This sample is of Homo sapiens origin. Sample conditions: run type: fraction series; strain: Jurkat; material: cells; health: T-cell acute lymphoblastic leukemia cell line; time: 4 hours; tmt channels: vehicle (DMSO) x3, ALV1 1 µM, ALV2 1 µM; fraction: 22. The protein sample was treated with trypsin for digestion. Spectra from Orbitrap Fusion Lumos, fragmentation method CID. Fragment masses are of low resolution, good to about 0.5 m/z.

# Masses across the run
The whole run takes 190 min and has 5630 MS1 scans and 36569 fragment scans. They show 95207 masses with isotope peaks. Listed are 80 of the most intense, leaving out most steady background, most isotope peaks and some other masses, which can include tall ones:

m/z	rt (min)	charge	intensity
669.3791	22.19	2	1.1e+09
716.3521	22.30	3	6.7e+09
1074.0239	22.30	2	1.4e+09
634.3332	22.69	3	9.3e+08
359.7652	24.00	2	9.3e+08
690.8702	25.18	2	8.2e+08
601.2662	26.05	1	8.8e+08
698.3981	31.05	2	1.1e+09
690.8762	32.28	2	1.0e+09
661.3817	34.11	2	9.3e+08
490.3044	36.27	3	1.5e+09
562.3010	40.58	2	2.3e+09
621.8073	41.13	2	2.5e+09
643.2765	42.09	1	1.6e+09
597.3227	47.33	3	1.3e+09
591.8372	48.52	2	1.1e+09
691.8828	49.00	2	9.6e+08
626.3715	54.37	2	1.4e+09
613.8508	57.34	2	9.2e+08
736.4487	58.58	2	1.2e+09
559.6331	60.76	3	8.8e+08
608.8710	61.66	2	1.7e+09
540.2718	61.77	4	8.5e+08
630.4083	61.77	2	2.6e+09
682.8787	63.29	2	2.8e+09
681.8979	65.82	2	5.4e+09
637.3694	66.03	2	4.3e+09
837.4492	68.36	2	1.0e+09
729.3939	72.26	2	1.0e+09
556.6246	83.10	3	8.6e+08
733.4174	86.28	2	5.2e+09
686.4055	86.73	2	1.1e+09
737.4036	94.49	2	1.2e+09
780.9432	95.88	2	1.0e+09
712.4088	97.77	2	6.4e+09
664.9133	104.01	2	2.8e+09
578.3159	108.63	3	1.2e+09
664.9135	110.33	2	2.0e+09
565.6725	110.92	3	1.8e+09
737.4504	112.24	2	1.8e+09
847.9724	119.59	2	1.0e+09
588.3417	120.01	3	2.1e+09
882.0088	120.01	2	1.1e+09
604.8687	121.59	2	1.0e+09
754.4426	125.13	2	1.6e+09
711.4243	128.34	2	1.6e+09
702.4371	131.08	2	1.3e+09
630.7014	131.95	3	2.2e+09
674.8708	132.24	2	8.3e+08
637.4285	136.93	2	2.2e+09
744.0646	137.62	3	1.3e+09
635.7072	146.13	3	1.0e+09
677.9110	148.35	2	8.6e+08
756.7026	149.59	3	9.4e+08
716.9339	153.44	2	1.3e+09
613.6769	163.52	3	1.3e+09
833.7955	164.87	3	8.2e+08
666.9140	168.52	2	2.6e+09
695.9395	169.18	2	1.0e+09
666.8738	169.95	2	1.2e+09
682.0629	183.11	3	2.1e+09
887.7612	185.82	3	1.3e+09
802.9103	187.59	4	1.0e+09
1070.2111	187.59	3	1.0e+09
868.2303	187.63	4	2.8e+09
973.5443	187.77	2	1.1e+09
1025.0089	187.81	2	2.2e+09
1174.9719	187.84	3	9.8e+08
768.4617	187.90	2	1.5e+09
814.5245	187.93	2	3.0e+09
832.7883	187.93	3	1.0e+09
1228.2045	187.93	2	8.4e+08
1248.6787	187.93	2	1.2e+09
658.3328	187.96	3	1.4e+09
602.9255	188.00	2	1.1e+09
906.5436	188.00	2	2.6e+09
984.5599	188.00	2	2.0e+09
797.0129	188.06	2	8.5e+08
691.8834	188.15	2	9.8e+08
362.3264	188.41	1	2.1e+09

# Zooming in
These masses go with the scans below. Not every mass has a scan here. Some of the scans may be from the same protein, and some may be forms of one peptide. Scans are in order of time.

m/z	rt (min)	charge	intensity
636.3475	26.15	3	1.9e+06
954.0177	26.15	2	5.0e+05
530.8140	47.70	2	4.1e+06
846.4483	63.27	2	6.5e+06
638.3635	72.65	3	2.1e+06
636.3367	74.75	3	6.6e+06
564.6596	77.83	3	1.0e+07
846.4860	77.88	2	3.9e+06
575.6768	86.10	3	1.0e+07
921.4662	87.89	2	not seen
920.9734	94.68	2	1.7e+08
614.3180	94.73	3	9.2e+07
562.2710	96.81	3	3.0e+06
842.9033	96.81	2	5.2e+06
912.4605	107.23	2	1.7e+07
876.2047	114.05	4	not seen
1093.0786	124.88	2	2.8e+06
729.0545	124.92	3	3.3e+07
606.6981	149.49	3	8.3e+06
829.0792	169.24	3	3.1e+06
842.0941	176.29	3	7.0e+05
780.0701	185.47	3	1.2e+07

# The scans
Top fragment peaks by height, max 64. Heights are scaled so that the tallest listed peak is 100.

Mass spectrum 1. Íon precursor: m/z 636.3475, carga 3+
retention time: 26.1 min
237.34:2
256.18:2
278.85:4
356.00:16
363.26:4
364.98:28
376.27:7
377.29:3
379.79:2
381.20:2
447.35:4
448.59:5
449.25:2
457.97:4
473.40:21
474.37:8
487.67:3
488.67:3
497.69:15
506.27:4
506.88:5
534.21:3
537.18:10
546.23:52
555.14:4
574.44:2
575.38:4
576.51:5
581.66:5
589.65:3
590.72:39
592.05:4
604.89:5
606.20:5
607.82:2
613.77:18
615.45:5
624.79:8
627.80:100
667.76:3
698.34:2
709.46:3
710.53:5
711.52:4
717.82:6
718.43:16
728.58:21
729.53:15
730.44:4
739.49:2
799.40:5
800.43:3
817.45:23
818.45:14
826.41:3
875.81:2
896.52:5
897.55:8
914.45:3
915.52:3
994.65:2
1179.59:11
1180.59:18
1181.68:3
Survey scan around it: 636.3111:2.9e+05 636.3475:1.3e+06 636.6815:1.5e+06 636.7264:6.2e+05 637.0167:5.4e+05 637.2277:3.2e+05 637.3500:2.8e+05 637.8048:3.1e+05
Assigned peaks: 237.34 y2++ | 364.98 y5++ | 376.27 y1 | 473.40 y2 | 474.37 y2 iso1 | 506.27 b8++ | 537.18 y9-H2O++ or y9-NH3++ | 546.23 y9++ | 574.44 y3 | 590.72 b10++ | 615.45 b4 | 710.53 y5-H2O | 728.58 y5 | 817.45 b6 | 818.45 b6 iso1 | 914.45 b7 | 1179.59 b10
Top hit: (tmt)-QEAGDSPPPAPGTPK(tmt) (confidence 99%)

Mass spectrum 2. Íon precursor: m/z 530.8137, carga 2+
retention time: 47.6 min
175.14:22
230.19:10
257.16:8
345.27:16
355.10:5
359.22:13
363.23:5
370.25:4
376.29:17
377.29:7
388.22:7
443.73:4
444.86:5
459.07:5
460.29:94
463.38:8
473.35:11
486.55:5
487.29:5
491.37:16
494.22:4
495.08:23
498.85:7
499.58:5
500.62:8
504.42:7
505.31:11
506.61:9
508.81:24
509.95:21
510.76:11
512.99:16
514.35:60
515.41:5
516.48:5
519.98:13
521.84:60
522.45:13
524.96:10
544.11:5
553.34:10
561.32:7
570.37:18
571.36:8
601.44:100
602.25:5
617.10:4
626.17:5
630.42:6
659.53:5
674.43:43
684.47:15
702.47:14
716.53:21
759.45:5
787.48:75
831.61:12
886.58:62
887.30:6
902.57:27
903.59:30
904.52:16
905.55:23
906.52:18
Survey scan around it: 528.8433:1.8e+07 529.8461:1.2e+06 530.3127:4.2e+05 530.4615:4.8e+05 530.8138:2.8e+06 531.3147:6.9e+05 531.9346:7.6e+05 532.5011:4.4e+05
Assigned peaks: 175.14 y1 | 257.16 y2-NH3 | 345.27 b1 | 370.25 y3-NH3 | 460.29 b2 | 521.84 precursor-H2O++ | 561.32 b3 | 601.44 y5 | 602.25 y5 iso1 | 674.43 b4 | 716.53 y6 | 787.48 b5 | 886.58 b6
Top hit: (tmt)-DDTLLVR (confidence 85%)

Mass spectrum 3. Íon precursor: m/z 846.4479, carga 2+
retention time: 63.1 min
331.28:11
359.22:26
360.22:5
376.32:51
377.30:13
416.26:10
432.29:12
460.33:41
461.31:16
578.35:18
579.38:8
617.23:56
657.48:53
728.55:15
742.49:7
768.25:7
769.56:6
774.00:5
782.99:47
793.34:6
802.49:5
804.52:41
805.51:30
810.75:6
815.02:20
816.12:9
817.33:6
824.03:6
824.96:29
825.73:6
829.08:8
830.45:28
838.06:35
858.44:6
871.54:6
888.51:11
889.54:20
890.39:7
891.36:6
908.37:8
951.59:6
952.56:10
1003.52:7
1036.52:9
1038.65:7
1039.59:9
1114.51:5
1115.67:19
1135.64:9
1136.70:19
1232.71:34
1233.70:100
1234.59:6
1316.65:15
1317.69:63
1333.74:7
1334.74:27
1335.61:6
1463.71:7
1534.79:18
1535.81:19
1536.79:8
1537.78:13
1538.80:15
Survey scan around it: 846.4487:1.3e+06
Assigned peaks: 331.28 a1 | 359.22 b1 | 360.22 b1 iso1 | 376.32 y1 | 377.30 y1 iso1 | 432.29 a2 | 460.33 b2 | 461.31 b2 iso1 | 578.35 y3 | 579.38 y3 iso1 | 617.23 y9++ | 804.52 y5 | 888.51 b6 | 951.59 y6 | 1038.65 y7 | 1114.51 b8 | 1135.64 y8 | 1232.71 y9 | 1316.65 b10 | 1333.74 y10
Top hit: (tmt)-ETPPSFPESDK(tmt) (confidence 99%)

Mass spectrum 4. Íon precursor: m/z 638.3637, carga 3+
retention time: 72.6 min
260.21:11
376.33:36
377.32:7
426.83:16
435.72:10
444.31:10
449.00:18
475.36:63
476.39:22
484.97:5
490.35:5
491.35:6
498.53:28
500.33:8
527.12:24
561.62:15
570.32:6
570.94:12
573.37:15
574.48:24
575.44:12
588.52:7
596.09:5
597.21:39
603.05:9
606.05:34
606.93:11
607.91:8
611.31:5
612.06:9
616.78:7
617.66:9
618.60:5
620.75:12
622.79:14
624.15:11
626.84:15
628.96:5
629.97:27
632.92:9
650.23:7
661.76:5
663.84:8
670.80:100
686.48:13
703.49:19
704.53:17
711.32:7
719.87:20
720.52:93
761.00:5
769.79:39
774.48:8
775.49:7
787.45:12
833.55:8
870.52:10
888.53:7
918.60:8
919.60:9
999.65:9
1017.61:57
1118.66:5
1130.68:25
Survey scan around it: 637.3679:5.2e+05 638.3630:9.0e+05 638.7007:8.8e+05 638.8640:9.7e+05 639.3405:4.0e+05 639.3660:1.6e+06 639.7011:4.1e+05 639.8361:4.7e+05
Assigned peaks: -
Top hit: unknown

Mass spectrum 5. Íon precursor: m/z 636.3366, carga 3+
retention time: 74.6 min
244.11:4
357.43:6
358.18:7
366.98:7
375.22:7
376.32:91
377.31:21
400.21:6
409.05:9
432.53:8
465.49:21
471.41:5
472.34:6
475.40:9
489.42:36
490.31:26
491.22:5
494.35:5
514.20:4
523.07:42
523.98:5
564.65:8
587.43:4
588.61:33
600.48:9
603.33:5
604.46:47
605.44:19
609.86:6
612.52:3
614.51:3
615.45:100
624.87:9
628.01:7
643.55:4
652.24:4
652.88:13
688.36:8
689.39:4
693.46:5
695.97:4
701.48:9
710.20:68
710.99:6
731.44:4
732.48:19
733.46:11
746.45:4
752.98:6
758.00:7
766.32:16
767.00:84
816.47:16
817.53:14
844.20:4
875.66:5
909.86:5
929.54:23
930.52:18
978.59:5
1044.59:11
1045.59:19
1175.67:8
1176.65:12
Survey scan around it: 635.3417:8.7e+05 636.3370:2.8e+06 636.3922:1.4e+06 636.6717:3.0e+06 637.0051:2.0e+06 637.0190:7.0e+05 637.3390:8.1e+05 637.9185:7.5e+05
Assigned peaks: 358.18 b1 | 376.32 y1 | 377.31 y1 iso1 | 409.05 b5++ | 465.49 b6++ | 471.41 y2-H2O | 489.42 y2 | 523.07 b7++ | 587.43 y3-NH3 | 588.61 b8++ | 604.46 y3 | 605.44 y3 iso1 | 688.36 b4 | 689.39 b4 iso1 | 710.20 b10++ | 732.48 y4 | 733.46 y4 iso1 | 766.32 b11++ or y11-H2O++ | 816.47 b5 | 929.54 b6 | 978.59 y6 | 1044.59 b7 | 1175.67 b8
Top hit: (tmt)-QNSEQIDMQDIK(tmt) (confidence 99%)

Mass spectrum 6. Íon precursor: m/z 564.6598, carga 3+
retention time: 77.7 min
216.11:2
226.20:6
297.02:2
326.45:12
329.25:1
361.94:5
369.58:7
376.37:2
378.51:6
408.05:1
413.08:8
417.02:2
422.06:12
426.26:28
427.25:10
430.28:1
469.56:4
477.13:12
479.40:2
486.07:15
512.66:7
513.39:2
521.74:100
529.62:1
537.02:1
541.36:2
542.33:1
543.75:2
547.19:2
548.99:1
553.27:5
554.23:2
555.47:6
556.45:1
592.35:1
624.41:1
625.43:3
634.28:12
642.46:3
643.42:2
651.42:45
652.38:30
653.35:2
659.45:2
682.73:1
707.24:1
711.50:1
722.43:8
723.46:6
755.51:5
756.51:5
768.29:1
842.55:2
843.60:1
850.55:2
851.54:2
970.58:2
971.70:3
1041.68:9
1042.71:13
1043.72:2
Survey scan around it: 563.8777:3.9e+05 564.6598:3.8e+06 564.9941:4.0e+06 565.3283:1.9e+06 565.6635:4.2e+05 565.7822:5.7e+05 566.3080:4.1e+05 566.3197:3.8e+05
Assigned peaks: 326.45 y6++ | 361.94 y7++ | 422.06 b6++ | 426.26 y4 | 427.25 y4 iso1 | 469.56 y9++ | 486.07 b7++ | 513.39 a3 | 521.74 b8++ | 634.28 b10++ or y6-NH3 | 642.46 b4 | 651.42 y6 | 722.43 y7 | 755.51 b5 | 970.58 b7 | 1041.68 b8
Top hit: (tmt)-PTLTLSQAPQPGPR (confidence 99%)

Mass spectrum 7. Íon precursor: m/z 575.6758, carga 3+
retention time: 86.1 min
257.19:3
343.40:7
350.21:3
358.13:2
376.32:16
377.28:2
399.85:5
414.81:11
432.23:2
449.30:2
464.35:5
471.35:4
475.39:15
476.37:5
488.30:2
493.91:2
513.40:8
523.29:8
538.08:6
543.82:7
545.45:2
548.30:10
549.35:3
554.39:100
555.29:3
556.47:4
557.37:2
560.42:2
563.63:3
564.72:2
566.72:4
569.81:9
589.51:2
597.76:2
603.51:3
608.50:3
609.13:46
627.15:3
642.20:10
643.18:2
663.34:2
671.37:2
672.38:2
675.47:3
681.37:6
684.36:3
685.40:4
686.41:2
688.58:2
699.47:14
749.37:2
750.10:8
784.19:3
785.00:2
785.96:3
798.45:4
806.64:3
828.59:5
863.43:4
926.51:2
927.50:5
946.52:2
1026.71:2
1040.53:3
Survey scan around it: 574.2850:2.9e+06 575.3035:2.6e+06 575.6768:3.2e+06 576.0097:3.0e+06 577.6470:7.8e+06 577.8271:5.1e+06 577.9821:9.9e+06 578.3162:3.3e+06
Assigned peaks: 257.19 y2++ | 350.21 y4++ | 376.32 y1 | 377.28 y1 iso1 | 399.85 y5++ | 414.81 b5++ | 449.30 y6++ | 464.35 b6++ | 471.35 b2 | 513.40 y2 | 569.81 precursor-H2O+++ | 699.47 y4 | 798.45 y5 | 828.59 b5 | 927.50 b6 | 1026.71 b7
Top hit: (tmt)-QLPIM(ox)VVGEHK(tmt) (confidence 99%)

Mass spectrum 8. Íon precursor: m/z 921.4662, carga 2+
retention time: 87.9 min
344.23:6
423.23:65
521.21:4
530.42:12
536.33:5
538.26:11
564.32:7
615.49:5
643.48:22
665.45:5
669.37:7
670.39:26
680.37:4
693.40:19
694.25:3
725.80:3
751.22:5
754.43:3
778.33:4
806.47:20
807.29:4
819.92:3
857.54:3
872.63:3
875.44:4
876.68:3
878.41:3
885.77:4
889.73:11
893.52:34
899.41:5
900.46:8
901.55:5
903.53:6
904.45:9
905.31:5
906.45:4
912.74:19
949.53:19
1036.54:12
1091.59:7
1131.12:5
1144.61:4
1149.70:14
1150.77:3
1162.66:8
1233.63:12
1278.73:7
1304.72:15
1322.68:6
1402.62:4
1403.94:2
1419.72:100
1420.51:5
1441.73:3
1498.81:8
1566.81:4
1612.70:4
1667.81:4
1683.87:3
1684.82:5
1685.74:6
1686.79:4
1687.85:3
Assigned peaks: 344.23 b1 | 423.23 y3 | 521.21 y4-NH3 | 536.33 a3 | 538.26 y4 | 564.32 b3 | 665.45 a4 | 680.37 y6 | 693.40 b4 | 694.25 b4 iso1 | 806.47 b5 | 807.29 b5 iso1 | 875.44 b6-H2O | 893.52 b6 | 912.74 precursor-H2O++ | 949.53 y9 | 1036.54 y10 | 1091.59 b8 | 1144.61 b9-H2O | 1149.70 y11 | 1150.77 y11 iso1 | 1162.66 b9 | 1233.63 b10 | 1278.73 y12 | 1304.72 b11 | 1402.62 b12-NH3 | 1419.72 b12 | 1441.73 y13 | 1498.81 y14 | 1566.81 b13 | 1667.81 b14
Top hit: (tmt)-NGYELSPTAAAN(deam)FTR (confidence 99%)

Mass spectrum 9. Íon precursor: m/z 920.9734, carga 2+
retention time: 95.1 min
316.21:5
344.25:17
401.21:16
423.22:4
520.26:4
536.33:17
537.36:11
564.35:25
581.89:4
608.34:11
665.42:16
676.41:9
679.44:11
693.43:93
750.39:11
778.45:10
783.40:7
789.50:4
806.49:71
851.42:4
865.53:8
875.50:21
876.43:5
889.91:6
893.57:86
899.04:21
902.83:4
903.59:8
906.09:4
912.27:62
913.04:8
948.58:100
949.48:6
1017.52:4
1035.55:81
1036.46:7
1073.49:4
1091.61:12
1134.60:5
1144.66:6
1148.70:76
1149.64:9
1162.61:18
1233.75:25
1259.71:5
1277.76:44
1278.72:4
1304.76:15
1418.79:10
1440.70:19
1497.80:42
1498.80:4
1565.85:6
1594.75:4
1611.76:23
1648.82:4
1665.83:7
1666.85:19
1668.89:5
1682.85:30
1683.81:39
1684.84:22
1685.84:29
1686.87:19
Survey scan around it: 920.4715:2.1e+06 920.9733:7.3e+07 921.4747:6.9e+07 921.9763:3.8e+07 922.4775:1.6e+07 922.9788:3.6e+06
Compared with scan 8, the neutral mass is about 0.99 Da lighter. Shared peaks include that scan's b4, b5, b6, b8, b9, b10, b11 and y3.
Assigned peaks: 316.21 a1 | 344.25 b1 | 401.21 b2 | 423.22 y3 | 520.26 y4-NH3 | 536.33 a3 | 537.36 y4 | 564.35 b3 | 608.34 y5 | 665.42 a4 | 676.41 b4-NH3 | 679.44 y6 | 693.43 b4 | 750.39 y7 | 778.45 a5 | 789.50 b5-NH3 | 806.49 b5 | 851.42 y8 | 865.53 a6 | 875.50 b6-H2O | 893.57 b6 | 912.27 precursor-H2O++ | 948.58 y9 | 949.48 y9 iso1 | 1017.52 y10-H2O | 1035.55 y10 | 1036.46 y10 iso1 | 1073.49 b8-H2O | 1091.61 b8 | 1134.60 a9 | 1144.66 b9-H2O | 1148.70 y11 | 1149.64 y11 iso1 | 1162.61 b9 | 1233.75 b10 | 1259.71 y12-H2O | 1277.76 y12 | 1278.72 y12 iso1 | 1304.76 b11 | 1418.79 b12 | 1440.70 y13 | 1497.80 y14 | 1498.80 y14 iso1 | 1565.85 b13 | 1648.82 b14-H2O | 1666.85 b14
Top hit: (tmt)-NGYELSPTAAANFTR (confidence 99%)

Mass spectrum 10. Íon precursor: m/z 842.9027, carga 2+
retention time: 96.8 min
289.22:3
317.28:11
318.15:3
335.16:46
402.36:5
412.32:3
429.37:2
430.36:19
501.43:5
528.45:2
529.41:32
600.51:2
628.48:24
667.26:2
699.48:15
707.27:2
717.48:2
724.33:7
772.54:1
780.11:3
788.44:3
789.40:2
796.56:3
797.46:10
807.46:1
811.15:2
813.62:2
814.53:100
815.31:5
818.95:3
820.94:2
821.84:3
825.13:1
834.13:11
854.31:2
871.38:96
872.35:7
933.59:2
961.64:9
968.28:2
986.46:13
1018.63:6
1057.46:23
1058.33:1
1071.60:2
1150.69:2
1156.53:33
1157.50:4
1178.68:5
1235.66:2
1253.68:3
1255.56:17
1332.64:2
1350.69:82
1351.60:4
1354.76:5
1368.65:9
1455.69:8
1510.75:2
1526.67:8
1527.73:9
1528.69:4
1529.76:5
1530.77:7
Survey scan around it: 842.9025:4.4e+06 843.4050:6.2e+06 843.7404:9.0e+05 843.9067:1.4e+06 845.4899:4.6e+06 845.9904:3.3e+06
Assigned peaks: 289.22 a1 | 317.28 b1 | 335.16 y2 | 402.36 a2 | 412.32 b2-H2O | 430.36 b2 | 501.43 a3 | 529.41 b3 | 600.51 a4 | 628.48 b4 | 667.26 y5 | 699.48 b5 | 707.27 y6-NH3 | 724.33 y6 | 796.56 b6-H2O | 814.53 b6 | 834.13 precursor-H2O++ | 854.31 y7-NH3 | 871.38 y7 | 872.35 y7 iso1 | 961.64 b7 | 986.46 y8 | 1018.63 b8 | 1057.46 y9 | 1058.33 y9 iso1 | 1156.53 y10 | 1157.50 y10 iso1 | 1178.68 b9 | 1235.66 b10 | 1255.56 y11 | 1332.64 b11-H2O | 1350.69 b11 | 1368.65 y12 | 1510.75 b12
Top hit: (tmt)-SLVVADFGC(cam)GDC(cam)R (confidence 99%)

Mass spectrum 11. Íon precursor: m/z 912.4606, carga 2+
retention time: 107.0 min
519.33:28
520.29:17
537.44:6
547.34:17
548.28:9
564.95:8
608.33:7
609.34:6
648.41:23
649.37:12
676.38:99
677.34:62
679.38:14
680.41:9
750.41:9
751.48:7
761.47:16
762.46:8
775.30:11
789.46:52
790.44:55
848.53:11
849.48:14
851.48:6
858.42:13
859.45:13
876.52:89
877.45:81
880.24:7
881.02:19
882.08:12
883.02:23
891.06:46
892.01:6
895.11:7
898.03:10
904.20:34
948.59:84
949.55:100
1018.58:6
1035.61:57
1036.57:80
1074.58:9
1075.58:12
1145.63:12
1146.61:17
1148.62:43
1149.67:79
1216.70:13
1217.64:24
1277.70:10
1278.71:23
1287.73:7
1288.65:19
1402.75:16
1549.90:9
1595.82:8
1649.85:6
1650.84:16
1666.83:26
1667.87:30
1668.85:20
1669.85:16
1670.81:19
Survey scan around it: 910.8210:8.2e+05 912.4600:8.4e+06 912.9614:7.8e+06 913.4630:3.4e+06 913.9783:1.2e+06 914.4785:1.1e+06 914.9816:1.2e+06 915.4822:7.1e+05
Relative to scan 9, this peptide measures about 17.03 Da lighter. Shared peaks include that scan's y5, y6, y7, y8, y9, y10, y11 and y12. Moved by the same mass: scan 9's b3 to 547.34, b4 to 676.38, b5 to 789.46, b6 to 876.52, b8 to 1074.58.
Assigned peaks: 519.33 a3 or y4-H2O | 537.44 y4 | 547.34 b3 | 608.33 y5 | 648.41 a4 | 676.38 b4 | 679.38 y6 | 750.41 y7 | 761.47 a5 | 789.46 b5 | 848.53 a6 | 851.48 y8 | 858.42 b6-H2O | 876.52 b6 | 948.59 y9 | 1018.58 y10-NH3 | 1035.61 y10 | 1074.58 b8 | 1145.63 b9 | 1148.62 y11 | 1216.70 b10 | 1277.70 y12 | 1287.73 b11 | 1649.85 b14
Top hit: (tmt)-N(-nh3)GYELSPTAAANFTR (confidence 70%)

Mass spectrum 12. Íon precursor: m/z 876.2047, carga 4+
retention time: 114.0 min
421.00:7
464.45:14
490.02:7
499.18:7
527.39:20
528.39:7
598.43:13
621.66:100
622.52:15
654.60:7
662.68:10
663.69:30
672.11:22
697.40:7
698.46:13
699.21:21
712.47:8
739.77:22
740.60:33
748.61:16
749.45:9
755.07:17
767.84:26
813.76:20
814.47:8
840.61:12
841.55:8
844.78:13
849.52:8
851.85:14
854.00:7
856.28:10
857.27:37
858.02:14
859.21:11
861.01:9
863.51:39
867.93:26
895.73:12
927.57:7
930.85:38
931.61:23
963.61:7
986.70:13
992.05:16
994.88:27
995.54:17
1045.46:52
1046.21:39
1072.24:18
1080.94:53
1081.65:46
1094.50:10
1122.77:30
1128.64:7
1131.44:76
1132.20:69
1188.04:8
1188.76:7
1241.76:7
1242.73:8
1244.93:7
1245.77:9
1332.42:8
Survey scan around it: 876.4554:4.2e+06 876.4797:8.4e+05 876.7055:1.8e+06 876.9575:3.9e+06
Assigned peaks: 464.45 b7++ | 527.39 b3 | 528.39 b3 iso1 | 598.43 b4 | 663.69 y18+++ | 672.11 b11++ | 712.47 b5 | 813.76 y15++ | 840.61 b6 | 841.55 b6 iso1 | 857.27 y16++ | 895.73 b15++ | 927.57 b7 | 930.85 y17++ or y26+++ | 994.88 y18++ | 1045.46 y19++ | 1080.94 y20++ | 1128.64 b9 | 1131.44 y21++ | 1188.04 y22++ | 1241.76 b10 | 1244.93 y23++
Top hit: (tmt)-TPVANQSSNLTATQM(ox)SFPVQGVHTVAQTVSR (confidence 99%)

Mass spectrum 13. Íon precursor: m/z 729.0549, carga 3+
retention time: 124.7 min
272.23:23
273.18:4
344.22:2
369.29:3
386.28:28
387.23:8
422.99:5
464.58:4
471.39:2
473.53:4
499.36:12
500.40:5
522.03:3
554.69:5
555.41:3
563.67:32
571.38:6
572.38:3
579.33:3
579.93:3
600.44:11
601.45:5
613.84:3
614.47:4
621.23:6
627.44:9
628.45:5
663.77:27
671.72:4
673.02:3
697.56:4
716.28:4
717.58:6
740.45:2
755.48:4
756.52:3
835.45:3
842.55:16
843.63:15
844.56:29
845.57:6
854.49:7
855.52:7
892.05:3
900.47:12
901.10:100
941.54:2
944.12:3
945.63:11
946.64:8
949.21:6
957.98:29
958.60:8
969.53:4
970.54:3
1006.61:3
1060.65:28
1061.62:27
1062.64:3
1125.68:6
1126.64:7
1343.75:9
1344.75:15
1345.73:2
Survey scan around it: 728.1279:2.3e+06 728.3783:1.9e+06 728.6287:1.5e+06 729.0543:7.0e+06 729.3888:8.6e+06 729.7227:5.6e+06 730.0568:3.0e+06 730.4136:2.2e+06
Assigned peaks: 272.23 y2 | 369.29 y3-NH3 | 386.28 y3 | 387.23 y3 iso1 | 499.36 y4 | 500.40 y4 iso1 | 563.67 y10++ | 600.44 b3 | 601.45 b3 iso1 | 627.44 y5 | 628.45 y5 iso1 | 755.48 y6 | 842.55 y7 | 844.56 b5 | 845.57 b5 iso1 | 900.47 b14++ | 941.54 y8 | 945.63 b6 | 946.64 b6 iso1 | 957.98 b15++ | 1060.65 b7 | 1125.68 y10 | 1343.75 b10
Top hit: (tmt)-QLEMLTDPSVSQQINPR (confidence 99%)

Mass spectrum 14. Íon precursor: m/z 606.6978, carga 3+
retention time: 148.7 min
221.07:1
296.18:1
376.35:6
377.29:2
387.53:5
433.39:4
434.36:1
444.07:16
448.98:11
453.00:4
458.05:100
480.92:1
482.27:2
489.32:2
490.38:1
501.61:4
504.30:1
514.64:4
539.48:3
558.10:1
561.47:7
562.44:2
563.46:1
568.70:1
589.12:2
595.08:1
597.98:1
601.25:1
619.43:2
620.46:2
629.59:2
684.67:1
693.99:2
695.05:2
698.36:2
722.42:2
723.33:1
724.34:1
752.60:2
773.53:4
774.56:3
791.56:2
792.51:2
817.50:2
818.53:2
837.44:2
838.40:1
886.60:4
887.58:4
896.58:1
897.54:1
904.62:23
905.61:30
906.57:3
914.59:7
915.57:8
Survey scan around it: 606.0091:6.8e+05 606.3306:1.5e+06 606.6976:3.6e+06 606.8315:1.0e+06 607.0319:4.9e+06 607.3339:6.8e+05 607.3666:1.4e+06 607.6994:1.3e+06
Assigned peaks: 376.35 y1 | 377.29 y1 iso1 | 433.39 y2 | 434.36 y2 iso1 | 444.07 b6-H2O++ | 448.98 y7-H2O++ | 453.00 b6++ | 458.05 y7++ | 501.61 b7++ | 514.64 y8++ | 773.53 b5-H2O | 791.56 b5 | 817.50 y6 | 886.60 b6-H2O | 904.62 b6 | 914.59 y7
Top hit: (tmt)-YIVVSLPPTGEGK(tmt) (confidence 99%)

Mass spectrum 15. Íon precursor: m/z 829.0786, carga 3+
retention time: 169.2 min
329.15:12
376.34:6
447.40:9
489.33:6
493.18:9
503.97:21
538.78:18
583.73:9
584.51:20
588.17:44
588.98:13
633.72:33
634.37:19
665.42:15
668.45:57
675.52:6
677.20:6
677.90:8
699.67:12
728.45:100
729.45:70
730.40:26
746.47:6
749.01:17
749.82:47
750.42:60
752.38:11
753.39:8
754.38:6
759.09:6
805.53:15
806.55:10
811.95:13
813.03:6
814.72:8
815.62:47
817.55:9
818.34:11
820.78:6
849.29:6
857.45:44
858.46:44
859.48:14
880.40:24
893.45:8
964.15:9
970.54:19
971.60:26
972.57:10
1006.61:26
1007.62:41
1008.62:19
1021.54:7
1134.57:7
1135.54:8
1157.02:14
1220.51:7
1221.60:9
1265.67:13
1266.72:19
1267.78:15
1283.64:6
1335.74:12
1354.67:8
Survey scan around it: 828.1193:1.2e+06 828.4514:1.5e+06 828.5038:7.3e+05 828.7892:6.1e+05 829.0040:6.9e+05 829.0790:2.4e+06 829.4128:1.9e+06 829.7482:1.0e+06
Assigned peaks: 376.34 a2 | 633.72 b9++ | 677.20 b10++ | 728.45 y6 | 746.47 b5 | 857.45 y7 | 893.45 b6 | 970.54 y8 | 1006.61 b7 | 1220.51 y10 | 1265.67 b9
Top hit: (tmt)-SSVQDFIC(cam)VSYLEPEQQAR (confidence 90%)

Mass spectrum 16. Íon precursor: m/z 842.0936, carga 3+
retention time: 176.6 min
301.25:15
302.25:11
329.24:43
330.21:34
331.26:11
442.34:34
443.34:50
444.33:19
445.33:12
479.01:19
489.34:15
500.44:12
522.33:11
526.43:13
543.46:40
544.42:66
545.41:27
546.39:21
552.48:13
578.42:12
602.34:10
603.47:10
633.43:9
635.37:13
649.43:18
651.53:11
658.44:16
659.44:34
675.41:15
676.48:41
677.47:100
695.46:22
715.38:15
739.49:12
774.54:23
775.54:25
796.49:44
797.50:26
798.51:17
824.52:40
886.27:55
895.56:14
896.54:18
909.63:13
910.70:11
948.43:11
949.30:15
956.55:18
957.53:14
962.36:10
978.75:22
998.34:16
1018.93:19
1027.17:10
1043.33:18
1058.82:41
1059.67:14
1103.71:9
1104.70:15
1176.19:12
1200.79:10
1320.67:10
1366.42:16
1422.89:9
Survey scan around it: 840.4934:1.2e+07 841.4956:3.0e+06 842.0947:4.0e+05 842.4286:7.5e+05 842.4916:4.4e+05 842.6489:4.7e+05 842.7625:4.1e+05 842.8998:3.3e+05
Assigned peaks: 443.34 a3 | 489.34 y5 | 602.34 y6 | 651.53 b10-H2O++ | 715.38 b5 | 739.49 y7 | 796.49 y8 | 797.50 y8 iso1 | 895.56 y9 | 956.55 b7 | 957.53 b7 iso1 | 962.36 b15++ | 1058.82 y10 | 1059.67 y10 iso1 | 1103.71 b8 | 1104.70 y20++
Top hit: (tmt)-SPGEDQLFSEFYVGHLGSGIR (confidence 99%)

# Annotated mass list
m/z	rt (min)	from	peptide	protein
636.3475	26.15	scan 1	(tmt)-QEAGDSPPPAPGTPK(tmt)	TAF6
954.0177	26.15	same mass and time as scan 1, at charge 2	(tmt)-QEAGDSPPPAPGTPK(tmt)	TAF6
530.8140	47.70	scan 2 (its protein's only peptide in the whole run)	(tmt)-DDTLLVR	TRAF6 (rests on one peptide)
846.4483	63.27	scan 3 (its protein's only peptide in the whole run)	(tmt)-ETPPSFPESDK(tmt)	ALKBH8 (rests on one peptide)
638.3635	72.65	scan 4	not assigned	-
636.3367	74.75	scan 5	(tmt)-QNSEQIDMQDIK(tmt)	ARID2
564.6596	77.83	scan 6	(tmt)-PTLTLSQAPQPGPR	TAF6
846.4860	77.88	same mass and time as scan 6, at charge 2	(tmt)-PTLTLSQAPQPGPR	TAF6
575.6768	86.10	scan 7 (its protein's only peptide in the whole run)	(tmt)-QLPIM(ox)VVGEHK(tmt)	WDR47 (or a close relative) (rests on one peptide)
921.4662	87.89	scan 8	(tmt)-NGYELSPTAAAN(deam)FTR	PSMB2
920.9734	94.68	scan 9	(tmt)-NGYELSPTAAANFTR	PSMB2
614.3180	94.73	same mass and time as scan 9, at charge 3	(tmt)-NGYELSPTAAANFTR	PSMB2
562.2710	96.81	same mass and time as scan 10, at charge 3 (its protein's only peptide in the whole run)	(tmt)-SLVVADFGC(cam)GDC(cam)R	RRP8 (rests on one peptide)
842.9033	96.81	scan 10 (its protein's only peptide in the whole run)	(tmt)-SLVVADFGC(cam)GDC(cam)R	RRP8 (rests on one peptide)
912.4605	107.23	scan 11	(tmt)-N(-nh3)GYELSPTAAANFTR (uncertain)	PSMB2, if the peptide is right
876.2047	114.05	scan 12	(tmt)-TPVANQSSNLTATQM(ox)SFPVQGVHTVAQTVSR	ARID2
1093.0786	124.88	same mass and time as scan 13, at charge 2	(tmt)-QLEMLTDPSVSQQINPR	HAUS3
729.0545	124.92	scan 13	(tmt)-QLEMLTDPSVSQQINPR	HAUS3
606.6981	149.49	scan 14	(tmt)-YIVVSLPPTGEGK(tmt)	TAF6
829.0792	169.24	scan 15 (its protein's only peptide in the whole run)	(tmt)-SSVQDFIC(cam)VSYLEPEQQAR	RIN3 (rests on one peptide)
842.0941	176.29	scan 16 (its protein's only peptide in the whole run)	(tmt)-SPGEDQLFSEFYVGHLGSGIR	NLRP1 (rests on one peptide)
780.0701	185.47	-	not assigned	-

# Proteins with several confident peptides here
- Scans 1, 6 and 14: 3 peptides of Transcription initiation factor TFIID subunit 6 (TAF6, P49848). These scans cover residues 489-502, 606-618 and 648-662 of its 677 residues.
- Scans 5 and 12: 2 peptides of AT-rich interactive domain-containing protein 2 (ARID2, Q68CP9). These scans cover residues 653-683 and 1339-1350 of its 1835 residues.